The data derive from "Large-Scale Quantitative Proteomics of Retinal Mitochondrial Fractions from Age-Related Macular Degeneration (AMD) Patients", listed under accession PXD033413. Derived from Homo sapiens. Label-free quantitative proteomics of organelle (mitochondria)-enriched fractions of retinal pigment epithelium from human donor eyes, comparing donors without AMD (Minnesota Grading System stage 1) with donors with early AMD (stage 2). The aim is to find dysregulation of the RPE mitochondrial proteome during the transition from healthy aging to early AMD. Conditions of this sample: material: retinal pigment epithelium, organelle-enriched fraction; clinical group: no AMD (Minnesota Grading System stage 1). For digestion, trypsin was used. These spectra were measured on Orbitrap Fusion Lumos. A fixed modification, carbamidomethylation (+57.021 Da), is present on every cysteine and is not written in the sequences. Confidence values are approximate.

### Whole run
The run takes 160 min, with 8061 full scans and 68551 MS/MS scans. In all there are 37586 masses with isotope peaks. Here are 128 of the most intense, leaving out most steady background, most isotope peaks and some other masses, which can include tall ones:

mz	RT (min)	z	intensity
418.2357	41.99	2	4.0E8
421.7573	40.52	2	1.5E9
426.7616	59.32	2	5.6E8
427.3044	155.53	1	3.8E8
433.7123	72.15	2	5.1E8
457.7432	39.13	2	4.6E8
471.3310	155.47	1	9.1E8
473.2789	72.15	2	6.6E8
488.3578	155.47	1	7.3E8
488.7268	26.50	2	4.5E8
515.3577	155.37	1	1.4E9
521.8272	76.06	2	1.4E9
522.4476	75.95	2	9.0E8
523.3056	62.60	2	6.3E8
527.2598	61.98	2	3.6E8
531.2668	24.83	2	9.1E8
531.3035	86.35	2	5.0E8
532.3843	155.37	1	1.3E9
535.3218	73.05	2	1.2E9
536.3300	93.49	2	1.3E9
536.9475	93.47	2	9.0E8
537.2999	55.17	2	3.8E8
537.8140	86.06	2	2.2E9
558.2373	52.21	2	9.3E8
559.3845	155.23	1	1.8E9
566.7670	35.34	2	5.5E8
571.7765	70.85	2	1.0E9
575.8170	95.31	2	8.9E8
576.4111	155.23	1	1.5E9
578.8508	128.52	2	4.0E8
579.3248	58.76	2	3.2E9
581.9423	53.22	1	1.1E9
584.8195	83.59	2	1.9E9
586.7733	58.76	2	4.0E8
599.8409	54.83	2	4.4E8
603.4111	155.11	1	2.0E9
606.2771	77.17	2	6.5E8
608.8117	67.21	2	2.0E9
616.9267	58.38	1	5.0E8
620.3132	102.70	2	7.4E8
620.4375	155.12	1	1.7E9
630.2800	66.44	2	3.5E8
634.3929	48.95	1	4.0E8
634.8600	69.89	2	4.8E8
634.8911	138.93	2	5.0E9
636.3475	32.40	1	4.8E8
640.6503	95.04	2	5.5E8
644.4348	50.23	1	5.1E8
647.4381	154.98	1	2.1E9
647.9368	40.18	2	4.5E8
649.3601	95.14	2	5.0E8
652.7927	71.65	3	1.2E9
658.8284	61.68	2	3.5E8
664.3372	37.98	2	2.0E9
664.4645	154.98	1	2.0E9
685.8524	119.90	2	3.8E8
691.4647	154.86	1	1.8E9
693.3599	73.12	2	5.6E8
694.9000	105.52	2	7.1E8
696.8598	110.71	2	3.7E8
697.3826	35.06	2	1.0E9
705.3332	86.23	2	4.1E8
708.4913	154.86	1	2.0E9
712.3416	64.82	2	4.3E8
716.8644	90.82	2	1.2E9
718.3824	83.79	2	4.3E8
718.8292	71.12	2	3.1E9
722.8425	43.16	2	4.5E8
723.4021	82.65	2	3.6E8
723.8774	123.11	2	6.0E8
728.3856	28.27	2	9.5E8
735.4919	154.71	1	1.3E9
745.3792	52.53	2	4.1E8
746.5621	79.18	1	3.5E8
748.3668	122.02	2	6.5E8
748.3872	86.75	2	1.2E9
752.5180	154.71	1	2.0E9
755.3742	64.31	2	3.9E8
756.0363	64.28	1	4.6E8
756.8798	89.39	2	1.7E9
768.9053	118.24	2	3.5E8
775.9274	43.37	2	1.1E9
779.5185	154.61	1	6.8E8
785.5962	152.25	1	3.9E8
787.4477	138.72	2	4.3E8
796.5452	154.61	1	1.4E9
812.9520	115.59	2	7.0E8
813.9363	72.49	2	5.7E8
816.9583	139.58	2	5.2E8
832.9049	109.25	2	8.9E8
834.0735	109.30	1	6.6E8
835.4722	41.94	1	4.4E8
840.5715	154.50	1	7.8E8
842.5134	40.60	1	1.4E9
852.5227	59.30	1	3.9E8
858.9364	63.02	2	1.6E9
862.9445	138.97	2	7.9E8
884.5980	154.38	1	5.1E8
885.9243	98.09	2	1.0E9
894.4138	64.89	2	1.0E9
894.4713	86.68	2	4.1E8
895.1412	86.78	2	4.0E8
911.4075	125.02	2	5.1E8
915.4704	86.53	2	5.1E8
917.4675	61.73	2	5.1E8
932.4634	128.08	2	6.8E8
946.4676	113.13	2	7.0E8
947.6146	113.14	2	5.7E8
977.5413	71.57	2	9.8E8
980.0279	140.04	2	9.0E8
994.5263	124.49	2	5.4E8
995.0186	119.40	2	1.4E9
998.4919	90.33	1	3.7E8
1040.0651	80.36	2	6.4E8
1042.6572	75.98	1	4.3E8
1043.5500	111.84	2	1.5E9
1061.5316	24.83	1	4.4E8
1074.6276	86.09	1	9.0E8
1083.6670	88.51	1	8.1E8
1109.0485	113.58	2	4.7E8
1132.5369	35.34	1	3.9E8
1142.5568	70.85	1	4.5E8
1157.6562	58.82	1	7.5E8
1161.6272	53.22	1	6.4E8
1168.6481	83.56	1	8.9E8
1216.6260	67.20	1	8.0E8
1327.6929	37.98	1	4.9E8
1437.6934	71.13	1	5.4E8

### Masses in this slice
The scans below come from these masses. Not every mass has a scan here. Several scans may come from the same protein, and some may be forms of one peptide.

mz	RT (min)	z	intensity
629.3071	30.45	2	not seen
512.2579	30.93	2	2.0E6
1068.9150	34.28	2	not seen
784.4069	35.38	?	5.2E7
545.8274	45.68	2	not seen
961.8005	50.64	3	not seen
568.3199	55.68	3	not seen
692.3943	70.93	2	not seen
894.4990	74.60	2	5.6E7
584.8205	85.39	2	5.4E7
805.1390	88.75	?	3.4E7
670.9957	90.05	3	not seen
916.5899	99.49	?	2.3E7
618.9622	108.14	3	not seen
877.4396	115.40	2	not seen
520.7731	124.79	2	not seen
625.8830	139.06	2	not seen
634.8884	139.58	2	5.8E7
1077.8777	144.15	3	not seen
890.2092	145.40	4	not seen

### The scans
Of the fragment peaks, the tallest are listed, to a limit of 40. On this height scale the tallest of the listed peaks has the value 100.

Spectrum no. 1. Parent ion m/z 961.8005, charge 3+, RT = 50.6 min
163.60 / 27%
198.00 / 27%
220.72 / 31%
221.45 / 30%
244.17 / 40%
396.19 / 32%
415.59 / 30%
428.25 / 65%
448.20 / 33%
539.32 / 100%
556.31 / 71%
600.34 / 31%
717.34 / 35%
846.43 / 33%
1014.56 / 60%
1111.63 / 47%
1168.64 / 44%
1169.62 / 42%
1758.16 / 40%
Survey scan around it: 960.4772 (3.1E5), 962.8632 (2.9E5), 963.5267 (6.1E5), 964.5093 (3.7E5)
First choice: KEQTLQGAEEDEDLEGPPSYKPPTPK
Confidence: 0.60
Other possibilities: something else (prob. 0.40)
Source protein: Nectin-2 (NECTIN2, Q92692), if the peptide is right
Identified fragments: y2+ = 244.17, y5+ = 539.32, y10++ = 556.31, b5+ = 600.34, y9+ = 1014.56, y11+ = 1168.64

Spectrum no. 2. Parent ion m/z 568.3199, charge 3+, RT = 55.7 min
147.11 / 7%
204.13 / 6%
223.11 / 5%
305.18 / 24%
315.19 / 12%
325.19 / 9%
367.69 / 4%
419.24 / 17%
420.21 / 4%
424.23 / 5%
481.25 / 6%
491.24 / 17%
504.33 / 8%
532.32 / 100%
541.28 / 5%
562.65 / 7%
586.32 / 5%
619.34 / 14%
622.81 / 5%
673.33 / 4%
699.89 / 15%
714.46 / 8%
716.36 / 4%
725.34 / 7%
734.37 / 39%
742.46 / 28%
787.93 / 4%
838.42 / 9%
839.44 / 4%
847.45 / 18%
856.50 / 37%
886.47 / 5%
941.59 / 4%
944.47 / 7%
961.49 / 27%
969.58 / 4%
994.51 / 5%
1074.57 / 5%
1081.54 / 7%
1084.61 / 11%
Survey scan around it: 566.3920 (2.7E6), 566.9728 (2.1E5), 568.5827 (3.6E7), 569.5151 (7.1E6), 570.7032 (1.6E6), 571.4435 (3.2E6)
First choice: RYVLPLNIDKADTGK
Confidence: 0.99
Source protein: Retinoid isomerohydrolase (RPE65, Q16518)
Identified fragments: y1+ = 147.11, y2+ = 204.13, y3+ = 305.18, b5++ = 315.19, internal PLN = 325.19, y7++ = 367.69, b3+ = 419.24, y4+ = 420.21, y8++ = 424.23, y9++ = 481.25, y5+ = 491.24, a4+ = 504.33, b4+ = 532.32, precursor-NH3+++ = 562.65, y11++ = 586.32, y6+ = 619.34, b12++ = 699.89, a6+ = 714.46, y7-H2O+ = 716.36, y7+ = 734.37, b6+ = 742.46, y8+ = 847.45, b7+ = 856.50, a8+ = 941.59, y9-NH3+ = 944.47, y9+ = 961.49, b8+ = 969.58, y10+ = 1074.57, b9+ = 1084.61

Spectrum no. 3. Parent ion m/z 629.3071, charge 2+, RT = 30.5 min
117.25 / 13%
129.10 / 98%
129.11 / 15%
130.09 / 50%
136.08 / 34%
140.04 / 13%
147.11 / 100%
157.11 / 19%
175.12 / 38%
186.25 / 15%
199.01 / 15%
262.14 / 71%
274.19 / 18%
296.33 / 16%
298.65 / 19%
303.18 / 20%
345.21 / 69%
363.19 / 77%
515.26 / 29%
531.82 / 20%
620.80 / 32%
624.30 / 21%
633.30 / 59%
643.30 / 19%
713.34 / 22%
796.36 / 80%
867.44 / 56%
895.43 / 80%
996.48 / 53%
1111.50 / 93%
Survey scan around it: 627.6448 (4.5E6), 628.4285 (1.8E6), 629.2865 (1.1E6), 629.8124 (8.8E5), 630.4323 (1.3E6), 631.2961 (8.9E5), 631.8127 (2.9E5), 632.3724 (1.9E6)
First choice: RFEAEYVTDK
Confidence: 0.99
Source protein: Motile sperm domain-containing protein 2 (MOSPD2, Q8NHP6)
Identified fragments: y1-H2O+ = 129.10, y1-NH3+ = 130.09, immonium Y = 136.08, y1+ = 147.11, y2+ = 262.14, y3+ = 363.19, b5+ = 633.30, b6+ = 796.36, a7+ = 867.44, b7+ = 895.43, b8+ = 996.48, b9+ = 1111.50

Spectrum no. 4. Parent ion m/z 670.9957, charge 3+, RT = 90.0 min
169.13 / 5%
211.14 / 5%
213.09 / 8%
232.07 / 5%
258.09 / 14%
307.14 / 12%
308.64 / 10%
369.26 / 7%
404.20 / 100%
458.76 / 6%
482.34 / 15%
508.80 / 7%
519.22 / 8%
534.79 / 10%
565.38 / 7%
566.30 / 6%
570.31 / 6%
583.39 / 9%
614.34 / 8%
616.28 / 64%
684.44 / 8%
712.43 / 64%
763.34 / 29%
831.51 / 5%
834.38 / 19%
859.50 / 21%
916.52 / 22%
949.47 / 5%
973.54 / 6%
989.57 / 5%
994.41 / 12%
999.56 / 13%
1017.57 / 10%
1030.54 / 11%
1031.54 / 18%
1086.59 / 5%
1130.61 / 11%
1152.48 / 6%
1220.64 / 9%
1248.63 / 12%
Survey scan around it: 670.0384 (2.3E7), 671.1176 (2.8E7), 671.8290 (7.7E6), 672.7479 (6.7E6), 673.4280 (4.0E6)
First choice: RIVITEFGTCAFPDPCK
Confidence: 0.99
Source protein: Retinoid isomerohydrolase (RPE65, Q16518)
Identified fragments: internal PD = 213.09, internal CA = 232.07, internal PC = 258.09, y2+ = 307.14, y5++ = 308.64, b3+ = 369.26, y3+ = 404.20, b8++ = 458.76, b4+ = 482.34, y4+ = 519.22, b5-H2O+ = 565.38, b5+ = 583.39, y5+ = 616.28, a6+ = 684.44, b6+ = 712.43, y6+ = 763.34, a7+ = 831.51, y7+ = 834.38, b7+ = 859.50, b8+ = 916.52, a9+ = 989.57, y8+ = 994.41, b9-H2O+ = 999.56, b9+ = 1017.57, y10+ = 1152.48, a11+ = 1220.64, b11+ = 1248.63

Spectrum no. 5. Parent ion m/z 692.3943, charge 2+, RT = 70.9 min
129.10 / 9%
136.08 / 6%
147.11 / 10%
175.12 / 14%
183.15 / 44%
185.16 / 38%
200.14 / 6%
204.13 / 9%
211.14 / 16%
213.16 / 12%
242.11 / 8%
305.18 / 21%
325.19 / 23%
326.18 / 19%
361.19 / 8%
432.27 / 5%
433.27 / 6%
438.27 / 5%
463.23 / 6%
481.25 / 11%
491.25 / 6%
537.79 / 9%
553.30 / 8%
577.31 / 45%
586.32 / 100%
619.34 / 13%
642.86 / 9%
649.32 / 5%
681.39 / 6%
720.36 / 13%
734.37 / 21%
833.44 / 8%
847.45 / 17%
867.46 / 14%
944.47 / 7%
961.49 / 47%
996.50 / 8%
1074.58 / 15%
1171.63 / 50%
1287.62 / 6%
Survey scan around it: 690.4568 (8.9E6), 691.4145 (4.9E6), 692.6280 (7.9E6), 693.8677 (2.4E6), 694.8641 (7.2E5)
Relative to scan 2, this peptide measures about 319.16 Da lighter. Recurring here: scan 2's y5+, y6+, y7+, y8+, y9+, y9++, y10+ and y11++. Moved by the same mass: that scan's b4+ to 213.16 (b2+ here).
First choice: VLPLNIDKADTGK
Confidence: 0.99
Source protein: Retinoid isomerohydrolase (RPE65, Q16518)
Identified fragments: y1-H2O+ = 129.10, y1+ = 147.11, internal LP-CO = 183.15, a2+ = 185.16, internal KA = 200.14, y2+ = 204.13, internal LP = 211.14, b2+ = 213.16, y3+ = 305.18, internal PLN = 325.19, b8-H2O++ = 438.27, y9++ = 481.25, y5+ = 491.25, y10++ = 537.79, internal PLNID = 553.30, y11-H2O++ = 577.31, y11++ = 586.32, y6+ = 619.34, y12++ = 642.86, internal PLNIDK = 681.39, y7+ = 734.37, y8+ = 847.45, y9-NH3+ = 944.47, y9+ = 961.49, y10+ = 1074.58, y11+ = 1171.63

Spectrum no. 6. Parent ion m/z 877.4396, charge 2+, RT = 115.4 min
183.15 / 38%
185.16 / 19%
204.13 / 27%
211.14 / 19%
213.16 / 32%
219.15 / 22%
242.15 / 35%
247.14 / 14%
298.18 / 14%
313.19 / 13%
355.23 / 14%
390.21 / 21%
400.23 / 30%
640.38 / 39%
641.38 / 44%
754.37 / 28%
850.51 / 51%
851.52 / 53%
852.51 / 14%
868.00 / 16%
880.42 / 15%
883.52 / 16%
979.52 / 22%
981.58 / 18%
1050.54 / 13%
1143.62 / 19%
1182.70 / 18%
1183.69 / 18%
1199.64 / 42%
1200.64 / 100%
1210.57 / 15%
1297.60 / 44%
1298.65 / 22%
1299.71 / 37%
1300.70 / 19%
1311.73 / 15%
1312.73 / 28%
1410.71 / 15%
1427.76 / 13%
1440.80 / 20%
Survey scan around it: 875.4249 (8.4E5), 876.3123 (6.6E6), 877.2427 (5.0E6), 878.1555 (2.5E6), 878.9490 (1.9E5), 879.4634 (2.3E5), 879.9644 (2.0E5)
First choice: VFPLSCAVQQYAWGK
Confidence: 0.99
Source protein: Mannose-6-phosphate isomerase (MPI, P34949)
Identified fragments: y2+ = 204.13, a2+ = 219.15, b2+ = 247.14, internal PLS = 298.18, y3+ = 390.21, y13++ = 754.37, y7+ = 880.42, y9+ = 1050.54, y10+ = 1210.57, y11+ = 1297.60

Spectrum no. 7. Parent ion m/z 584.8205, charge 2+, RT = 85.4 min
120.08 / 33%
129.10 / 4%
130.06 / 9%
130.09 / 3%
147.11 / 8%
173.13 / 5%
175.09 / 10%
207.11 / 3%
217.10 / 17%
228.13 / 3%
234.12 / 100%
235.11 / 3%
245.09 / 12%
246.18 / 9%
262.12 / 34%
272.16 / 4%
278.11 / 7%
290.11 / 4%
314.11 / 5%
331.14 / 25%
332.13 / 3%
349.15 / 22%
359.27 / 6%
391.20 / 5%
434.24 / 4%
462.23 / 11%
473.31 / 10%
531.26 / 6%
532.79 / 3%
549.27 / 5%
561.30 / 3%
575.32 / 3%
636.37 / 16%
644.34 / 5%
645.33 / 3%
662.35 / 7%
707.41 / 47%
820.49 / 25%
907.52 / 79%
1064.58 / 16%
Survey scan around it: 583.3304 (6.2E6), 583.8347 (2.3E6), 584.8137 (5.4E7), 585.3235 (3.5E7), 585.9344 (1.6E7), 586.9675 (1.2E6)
First choice: NFSIAYNIVK
Confidence: 0.99
Source protein: Retinoid isomerohydrolase (RPE65, Q16518)
Identified fragments: immonium F = 120.08, y1-H2O+ = 129.10, y1-NH3+ = 130.09, y1+ = 147.11, internal FS-CO = 207.11, internal FS-H2O = 217.10, internal NI = 228.13, a2+ = 234.12, internal FS = 235.11, b2-NH3+ = 245.09, y2+ = 246.18, b2+ = 262.12, internal SIA = 272.16, internal YN = 278.11, b3-H2O+ = 331.14, b3-NH3+ = 332.13, b3+ = 349.15, y3+ = 359.27, internal YNI = 391.20, a4+ = 434.24, b4+ = 462.23, y4+ = 473.31, y5+ = 636.37, y6+ = 707.41, y7+ = 820.49, y8+ = 907.52

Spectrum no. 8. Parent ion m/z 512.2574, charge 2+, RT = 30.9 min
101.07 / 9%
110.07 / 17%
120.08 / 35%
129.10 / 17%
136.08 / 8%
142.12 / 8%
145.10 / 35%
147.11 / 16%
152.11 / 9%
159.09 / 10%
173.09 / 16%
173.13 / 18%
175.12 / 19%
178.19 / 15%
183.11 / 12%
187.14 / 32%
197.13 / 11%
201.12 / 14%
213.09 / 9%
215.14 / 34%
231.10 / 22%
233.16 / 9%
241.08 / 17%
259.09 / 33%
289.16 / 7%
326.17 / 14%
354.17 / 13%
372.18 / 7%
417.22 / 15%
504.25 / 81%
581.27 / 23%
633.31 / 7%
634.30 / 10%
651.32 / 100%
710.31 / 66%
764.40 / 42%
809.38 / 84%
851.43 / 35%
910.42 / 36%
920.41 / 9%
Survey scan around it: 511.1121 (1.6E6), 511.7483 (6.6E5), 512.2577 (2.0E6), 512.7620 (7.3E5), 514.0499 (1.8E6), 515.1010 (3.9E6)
First choice: LTVEENYR
Confidence: 0.99
Source protein: Melanoma inhibitory activity protein 2 (MIA2, Q96PC5) (or a close relative)
Identified fragments: immonium Y = 136.08, y1+ = 175.12, a2+ = 187.14, b2-H2O+ = 197.13, b2+ = 215.14, y4+ = 581.27, y5+ = 710.31, y6+ = 809.38, y7+ = 910.42
Likely also present: EEIFSQNR (2+, m/z 511.75): b2+ = 259.09, y2+ = 289.16, y3+ = 417.22, y4+ = 504.25, y5+ = 651.32, y6+ = 764.40

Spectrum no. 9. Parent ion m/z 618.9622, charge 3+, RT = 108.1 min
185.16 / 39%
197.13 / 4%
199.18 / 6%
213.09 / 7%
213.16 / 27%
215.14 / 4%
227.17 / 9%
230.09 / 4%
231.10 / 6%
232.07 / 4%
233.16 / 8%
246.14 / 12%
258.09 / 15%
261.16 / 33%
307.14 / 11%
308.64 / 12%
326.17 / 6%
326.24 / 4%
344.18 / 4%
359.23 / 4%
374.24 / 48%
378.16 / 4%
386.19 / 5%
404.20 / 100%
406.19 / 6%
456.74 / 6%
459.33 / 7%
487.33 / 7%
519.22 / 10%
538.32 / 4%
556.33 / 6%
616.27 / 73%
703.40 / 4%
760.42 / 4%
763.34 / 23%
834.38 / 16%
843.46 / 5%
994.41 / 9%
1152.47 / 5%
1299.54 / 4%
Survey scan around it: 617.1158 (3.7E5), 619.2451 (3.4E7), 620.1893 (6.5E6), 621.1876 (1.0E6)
Against scan 4, this peptide measures about 156.10 Da lighter. Recurring here: scan 4's y3+, y4+, y5+, y5++, y6+, y7+, y8+ and y10+. Shifted by that mass: scan 4's b3+ to 213.16 (b2+ here), b4+ to 326.24 (b3+ here), b6+ to 556.33 (b5+ here), b7+ to 703.40 (b6+ here), b8+ to 760.42 (b7+ here).
First choice: IVITEFGTCAFPDPCK
Confidence: 0.99
Source protein: Retinoid isomerohydrolase (RPE65, Q16518)
Identified fragments: a2+ = 185.16, internal IT-H2O = 197.13, internal PD = 213.09, b2+ = 213.16, internal IT = 215.14, internal PC-CO = 230.09, internal TE = 231.10, internal CA = 232.07, internal PC = 258.09, y2+ = 307.14, y5++ = 308.64, internal ITE-H2O = 326.17, b3+ = 326.24, internal ITE = 344.18, internal TEF = 378.16, y3-H2O+ = 386.19, y3+ = 404.20, y4+ = 519.22, b5-H2O+ = 538.32, b5+ = 556.33, y5+ = 616.27, b6+ = 703.40, b7+ = 760.42, y6+ = 763.34, y7+ = 834.38, b8-H2O+ = 843.46, y8+ = 994.41, y10+ = 1152.47, y11+ = 1299.54

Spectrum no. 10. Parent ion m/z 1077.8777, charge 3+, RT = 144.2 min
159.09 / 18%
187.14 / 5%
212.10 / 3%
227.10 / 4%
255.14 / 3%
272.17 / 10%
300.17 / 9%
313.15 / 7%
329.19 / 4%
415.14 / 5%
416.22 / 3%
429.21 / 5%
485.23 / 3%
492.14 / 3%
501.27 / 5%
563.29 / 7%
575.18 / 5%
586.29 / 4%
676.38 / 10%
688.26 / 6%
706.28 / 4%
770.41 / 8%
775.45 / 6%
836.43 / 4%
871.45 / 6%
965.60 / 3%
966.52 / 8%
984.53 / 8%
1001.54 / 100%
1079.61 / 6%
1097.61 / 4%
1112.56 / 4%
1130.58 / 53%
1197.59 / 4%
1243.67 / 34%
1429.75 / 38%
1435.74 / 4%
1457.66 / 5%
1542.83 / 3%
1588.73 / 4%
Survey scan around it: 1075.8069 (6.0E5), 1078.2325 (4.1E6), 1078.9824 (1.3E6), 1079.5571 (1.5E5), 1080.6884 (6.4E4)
First choice: TLPNTTATAILCSDETIWLEPEVLFSGPR
Confidence: 0.98
Source protein: Retinoid isomerohydrolase (RPE65, Q16518)
Identified fragments: immonium W = 159.09, a2+ = 187.14, internal PN = 212.10, internal EP = 227.10, y2-NH3+ = 255.14, y2+ = 272.17, internal IW = 300.17, internal PNT = 313.15, y3+ = 329.19, y4+ = 416.22, internal WLE = 429.21, internal PNTTA = 485.23, internal CSDE = 492.14, y9++ = 501.27, y5+ = 563.29, y6+ = 676.38, y7+ = 775.45, b9+ = 871.45, b10-H2O+ = 966.52, b10+ = 984.53, y9+ = 1001.54, b11-H2O+ = 1079.61, b11+ = 1097.61, y10-H2O+ = 1112.56, y10+ = 1130.58, y11+ = 1243.67, y12+ = 1429.75, y13+ = 1542.83, b15+ = 1588.73

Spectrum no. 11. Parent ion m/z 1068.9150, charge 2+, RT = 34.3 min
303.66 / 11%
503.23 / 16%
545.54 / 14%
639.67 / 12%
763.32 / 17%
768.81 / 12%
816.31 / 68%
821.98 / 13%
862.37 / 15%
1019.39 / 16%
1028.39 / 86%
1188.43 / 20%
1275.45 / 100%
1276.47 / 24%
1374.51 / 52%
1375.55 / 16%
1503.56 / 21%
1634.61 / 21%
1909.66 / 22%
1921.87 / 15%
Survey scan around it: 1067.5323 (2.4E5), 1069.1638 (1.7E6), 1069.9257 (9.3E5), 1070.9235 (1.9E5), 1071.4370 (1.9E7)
First choice: VKCDMEVSCPDGYTCCR
Confidence: 0.99
Source protein: Progranulin (GRN, P28799)
Identified fragments: b4+ = 503.23, b6+ = 763.32, y6+ = 816.31, b7+ = 862.37, y16++ = 1019.39, y8+ = 1028.39, y9+ = 1188.43, y10+ = 1275.45, y11+ = 1374.51, y12+ = 1503.56, y13+ = 1634.61, y15+ = 1909.66

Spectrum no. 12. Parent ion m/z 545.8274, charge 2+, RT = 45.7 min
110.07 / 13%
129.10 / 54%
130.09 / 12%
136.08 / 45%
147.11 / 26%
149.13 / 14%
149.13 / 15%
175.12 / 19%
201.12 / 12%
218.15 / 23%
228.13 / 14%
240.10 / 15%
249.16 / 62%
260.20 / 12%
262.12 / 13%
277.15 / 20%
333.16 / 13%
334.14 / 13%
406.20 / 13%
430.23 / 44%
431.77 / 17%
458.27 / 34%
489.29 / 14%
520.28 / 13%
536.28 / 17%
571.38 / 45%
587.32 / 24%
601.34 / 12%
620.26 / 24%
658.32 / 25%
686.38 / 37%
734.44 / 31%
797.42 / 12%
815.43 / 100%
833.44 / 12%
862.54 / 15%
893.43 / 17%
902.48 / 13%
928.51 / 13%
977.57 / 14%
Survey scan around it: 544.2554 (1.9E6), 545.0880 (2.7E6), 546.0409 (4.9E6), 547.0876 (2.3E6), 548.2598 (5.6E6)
First choice: LDKYPTLLK
Confidence: 0.99
Source protein: Rho guanine nucleotide exchange factor 7 (ARHGEF7, Q14155)
Identified fragments: y1-H2O+ = 129.10, y1-NH3+ = 130.09, immonium Y = 136.08, y1+ = 147.11, a2+ = 201.12, y2+ = 260.20, y7++ = 431.77, y8++ = 489.29, b4+ = 520.28, y5+ = 571.38, y6+ = 734.44, y7+ = 862.54, y8+ = 977.57
Likely also present: YLEVEPVSR (2+, m/z 546.29): y1+ = 175.12, b2+ = 277.15, b3+ = 406.20, y4+ = 458.27, y5+ = 587.32, y6+ = 686.38, y7+ = 815.43, y8+ = 928.51

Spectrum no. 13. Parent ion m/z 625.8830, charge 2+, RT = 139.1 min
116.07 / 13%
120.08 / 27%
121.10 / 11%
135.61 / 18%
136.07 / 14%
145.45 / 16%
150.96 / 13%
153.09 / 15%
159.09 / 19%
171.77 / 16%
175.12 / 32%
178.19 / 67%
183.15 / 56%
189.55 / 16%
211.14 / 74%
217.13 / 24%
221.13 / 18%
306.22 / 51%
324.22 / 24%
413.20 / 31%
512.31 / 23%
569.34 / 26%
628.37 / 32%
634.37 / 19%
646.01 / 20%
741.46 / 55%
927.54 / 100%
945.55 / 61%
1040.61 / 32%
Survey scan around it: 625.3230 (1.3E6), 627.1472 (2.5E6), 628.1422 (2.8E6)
First choice: IPLWLT(-18.01)GSLLR
Confidence: 0.50
Other possibilities: IPLWLTGS(-18.01)LLR (prob. 0.35); something else (prob. 0.15)
Source protein: Retinoid isomerohydrolase (RPE65, Q16518)
Identified fragments, taking the likeliest candidate: immonium W = 159.09, y1+ = 175.12, a2+ = 183.15, b2+ = 211.14, b3-H2O+ = 306.22, b3+ = 324.22, y9-NH3++ = 512.31, y10++ = 569.34, y6+ = 628.37, y7+ = 741.46, y8+ = 927.54, b9-H2O+ = 945.55, y9+ = 1040.61

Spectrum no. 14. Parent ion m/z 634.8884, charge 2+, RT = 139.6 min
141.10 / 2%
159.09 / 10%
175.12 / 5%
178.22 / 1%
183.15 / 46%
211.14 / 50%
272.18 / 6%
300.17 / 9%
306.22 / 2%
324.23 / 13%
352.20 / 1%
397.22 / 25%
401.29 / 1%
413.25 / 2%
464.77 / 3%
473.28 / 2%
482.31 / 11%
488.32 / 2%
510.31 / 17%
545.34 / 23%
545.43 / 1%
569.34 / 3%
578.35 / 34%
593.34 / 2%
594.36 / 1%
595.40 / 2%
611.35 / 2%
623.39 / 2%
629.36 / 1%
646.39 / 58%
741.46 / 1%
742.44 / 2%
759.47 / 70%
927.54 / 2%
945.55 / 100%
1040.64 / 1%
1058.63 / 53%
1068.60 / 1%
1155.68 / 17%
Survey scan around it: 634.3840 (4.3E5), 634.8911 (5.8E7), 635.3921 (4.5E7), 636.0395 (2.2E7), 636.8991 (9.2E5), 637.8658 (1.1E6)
First choice: IPLWLTGSLLR
Confidence: 0.99
Source protein: Retinoid isomerohydrolase (RPE65, Q16518)
Identified fragments: immonium W = 159.09, y1+ = 175.12, a2+ = 183.15, b2+ = 211.14, internal LW-CO = 272.18, internal LW = 300.17, b3-H2O+ = 306.22, b3+ = 324.23, internal PLW = 397.22, y3+ = 401.29, internal LWL = 413.25, y8-NH3++ = 464.77, y8++ = 473.28, a4+ = 482.31, y4+ = 488.32, b4+ = 510.31, y5+ = 545.34, y10-H2O++ = 569.34, y10++ = 578.35, a5+ = 595.40, internal PLWLT = 611.35, b5+ = 623.39, y6-NH3+ = 629.36, y6+ = 646.39, y7-H2O+ = 741.46, y7-NH3+ = 742.44, y7+ = 759.47, y8-H2O+ = 927.54, y8+ = 945.55, y9+ = 1058.63, y10+ = 1155.68

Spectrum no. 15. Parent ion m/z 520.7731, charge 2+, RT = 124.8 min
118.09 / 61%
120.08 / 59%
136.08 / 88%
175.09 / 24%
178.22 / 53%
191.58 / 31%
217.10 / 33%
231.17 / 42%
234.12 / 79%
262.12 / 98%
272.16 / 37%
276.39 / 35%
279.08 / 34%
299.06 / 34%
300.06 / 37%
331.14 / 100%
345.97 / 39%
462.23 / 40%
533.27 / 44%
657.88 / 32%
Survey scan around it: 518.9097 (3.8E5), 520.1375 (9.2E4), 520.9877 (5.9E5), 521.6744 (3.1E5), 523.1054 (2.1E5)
Against scan 7, this peptide measures about 128.09 Da lighter. Shared peaks include that scan's b2+ and b4+. Shifted by that mass: that scan's y2+ to 118.09 (y1+ here), y3+ to 231.17 (y2+ here).
First choice: NFSIAYNIV
Confidence: 0.99
Source protein: Retinoid isomerohydrolase (RPE65, Q16518)
Identified fragments: y1+ = 118.09, immonium F = 120.08, immonium Y = 136.08, y2+ = 231.17, a2+ = 234.12, b2+ = 262.12, internal SIA = 272.16, b3-H2O+ = 331.14, b4+ = 462.23, b5+ = 533.27

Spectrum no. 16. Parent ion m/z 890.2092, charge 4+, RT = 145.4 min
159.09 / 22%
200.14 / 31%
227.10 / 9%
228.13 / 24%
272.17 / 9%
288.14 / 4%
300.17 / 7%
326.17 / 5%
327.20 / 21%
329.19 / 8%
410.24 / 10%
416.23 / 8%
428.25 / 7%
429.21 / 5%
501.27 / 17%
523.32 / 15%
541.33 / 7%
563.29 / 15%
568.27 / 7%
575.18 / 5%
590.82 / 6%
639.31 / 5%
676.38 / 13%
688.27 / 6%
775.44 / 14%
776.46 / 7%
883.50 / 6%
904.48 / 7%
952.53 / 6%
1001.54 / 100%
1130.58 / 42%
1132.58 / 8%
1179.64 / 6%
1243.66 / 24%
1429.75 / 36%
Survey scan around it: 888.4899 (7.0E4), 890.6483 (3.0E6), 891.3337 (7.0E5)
Compared with scan 10, this peptide measures about 326.20 Da heavier. Recurring here: that scan's y5+, y6+, y7+, y9+, y9++, y10+, y11+ and y12+.
First choice: NLVTLPNTTATAILCSDETIWLEPEVLFSGPR
Confidence: 0.90
Source protein: Retinoid isomerohydrolase (RPE65, Q16518)
Identified fragments: immonium W = 159.09, a2+ = 200.14, internal EP = 227.10, b2+ = 228.13, y2+ = 272.17, internal IW = 300.17, internal PEV = 326.17, b3+ = 327.20, y3+ = 329.19, b4-H2O+ = 410.24, y4+ = 416.23, b4+ = 428.25, internal WLE = 429.21, y9++ = 501.27, b5-H2O+ = 523.32, b5+ = 541.33, y5+ = 563.29, y6+ = 676.38, y7+ = 775.44, y8+ = 904.48, y9+ = 1001.54, y10+ = 1130.58, b12-H2O+ = 1179.64, y11+ = 1243.66, y12+ = 1429.75

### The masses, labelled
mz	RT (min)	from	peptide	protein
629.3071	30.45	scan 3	RFEAEYVTDK	MOSPD2
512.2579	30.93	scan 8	LTVEENYR	MIA2 (or a close relative)
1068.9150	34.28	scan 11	VKCDMEVSCPDGYTCCR	GRN
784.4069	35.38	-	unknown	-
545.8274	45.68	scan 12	LDKYPTLLK	ARHGEF7
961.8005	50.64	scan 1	KEQTLQGAEEDEDLEGPPSYKPPTPK (uncertain)	NECTIN2, if the peptide is right
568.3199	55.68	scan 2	RYVLPLNIDKADTGK	RPE65
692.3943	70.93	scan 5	VLPLNIDKADTGK	RPE65
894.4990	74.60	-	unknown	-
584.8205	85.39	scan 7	NFSIAYNIVK	RPE65
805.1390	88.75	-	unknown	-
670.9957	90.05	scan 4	RIVITEFGTCAFPDPCK	RPE65
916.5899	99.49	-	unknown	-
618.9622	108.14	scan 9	IVITEFGTCAFPDPCK	RPE65
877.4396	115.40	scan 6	VFPLSCAVQQYAWGK	MPI
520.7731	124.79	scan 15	NFSIAYNIV	RPE65
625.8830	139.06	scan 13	IPLWLT(-18.01)GSLLR (site uncertain)	RPE65
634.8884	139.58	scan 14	IPLWLTGSLLR	RPE65
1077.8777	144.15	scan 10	TLPNTTATAILCSDETIWLEPEVLFSGPR	RPE65
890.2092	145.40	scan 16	NLVTLPNTTATAILCSDETIWLEPEVLFSGPR	RPE65

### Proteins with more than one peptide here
- Scans 2, 4, 5, 7, 9, 10, 13, 14, 15 and 16: 9 peptides of Retinoid isomerohydrolase (RPE65, Q16518). These scans cover residues 34-44, 97-113, 199-208 and 367-413 of its 533 residues.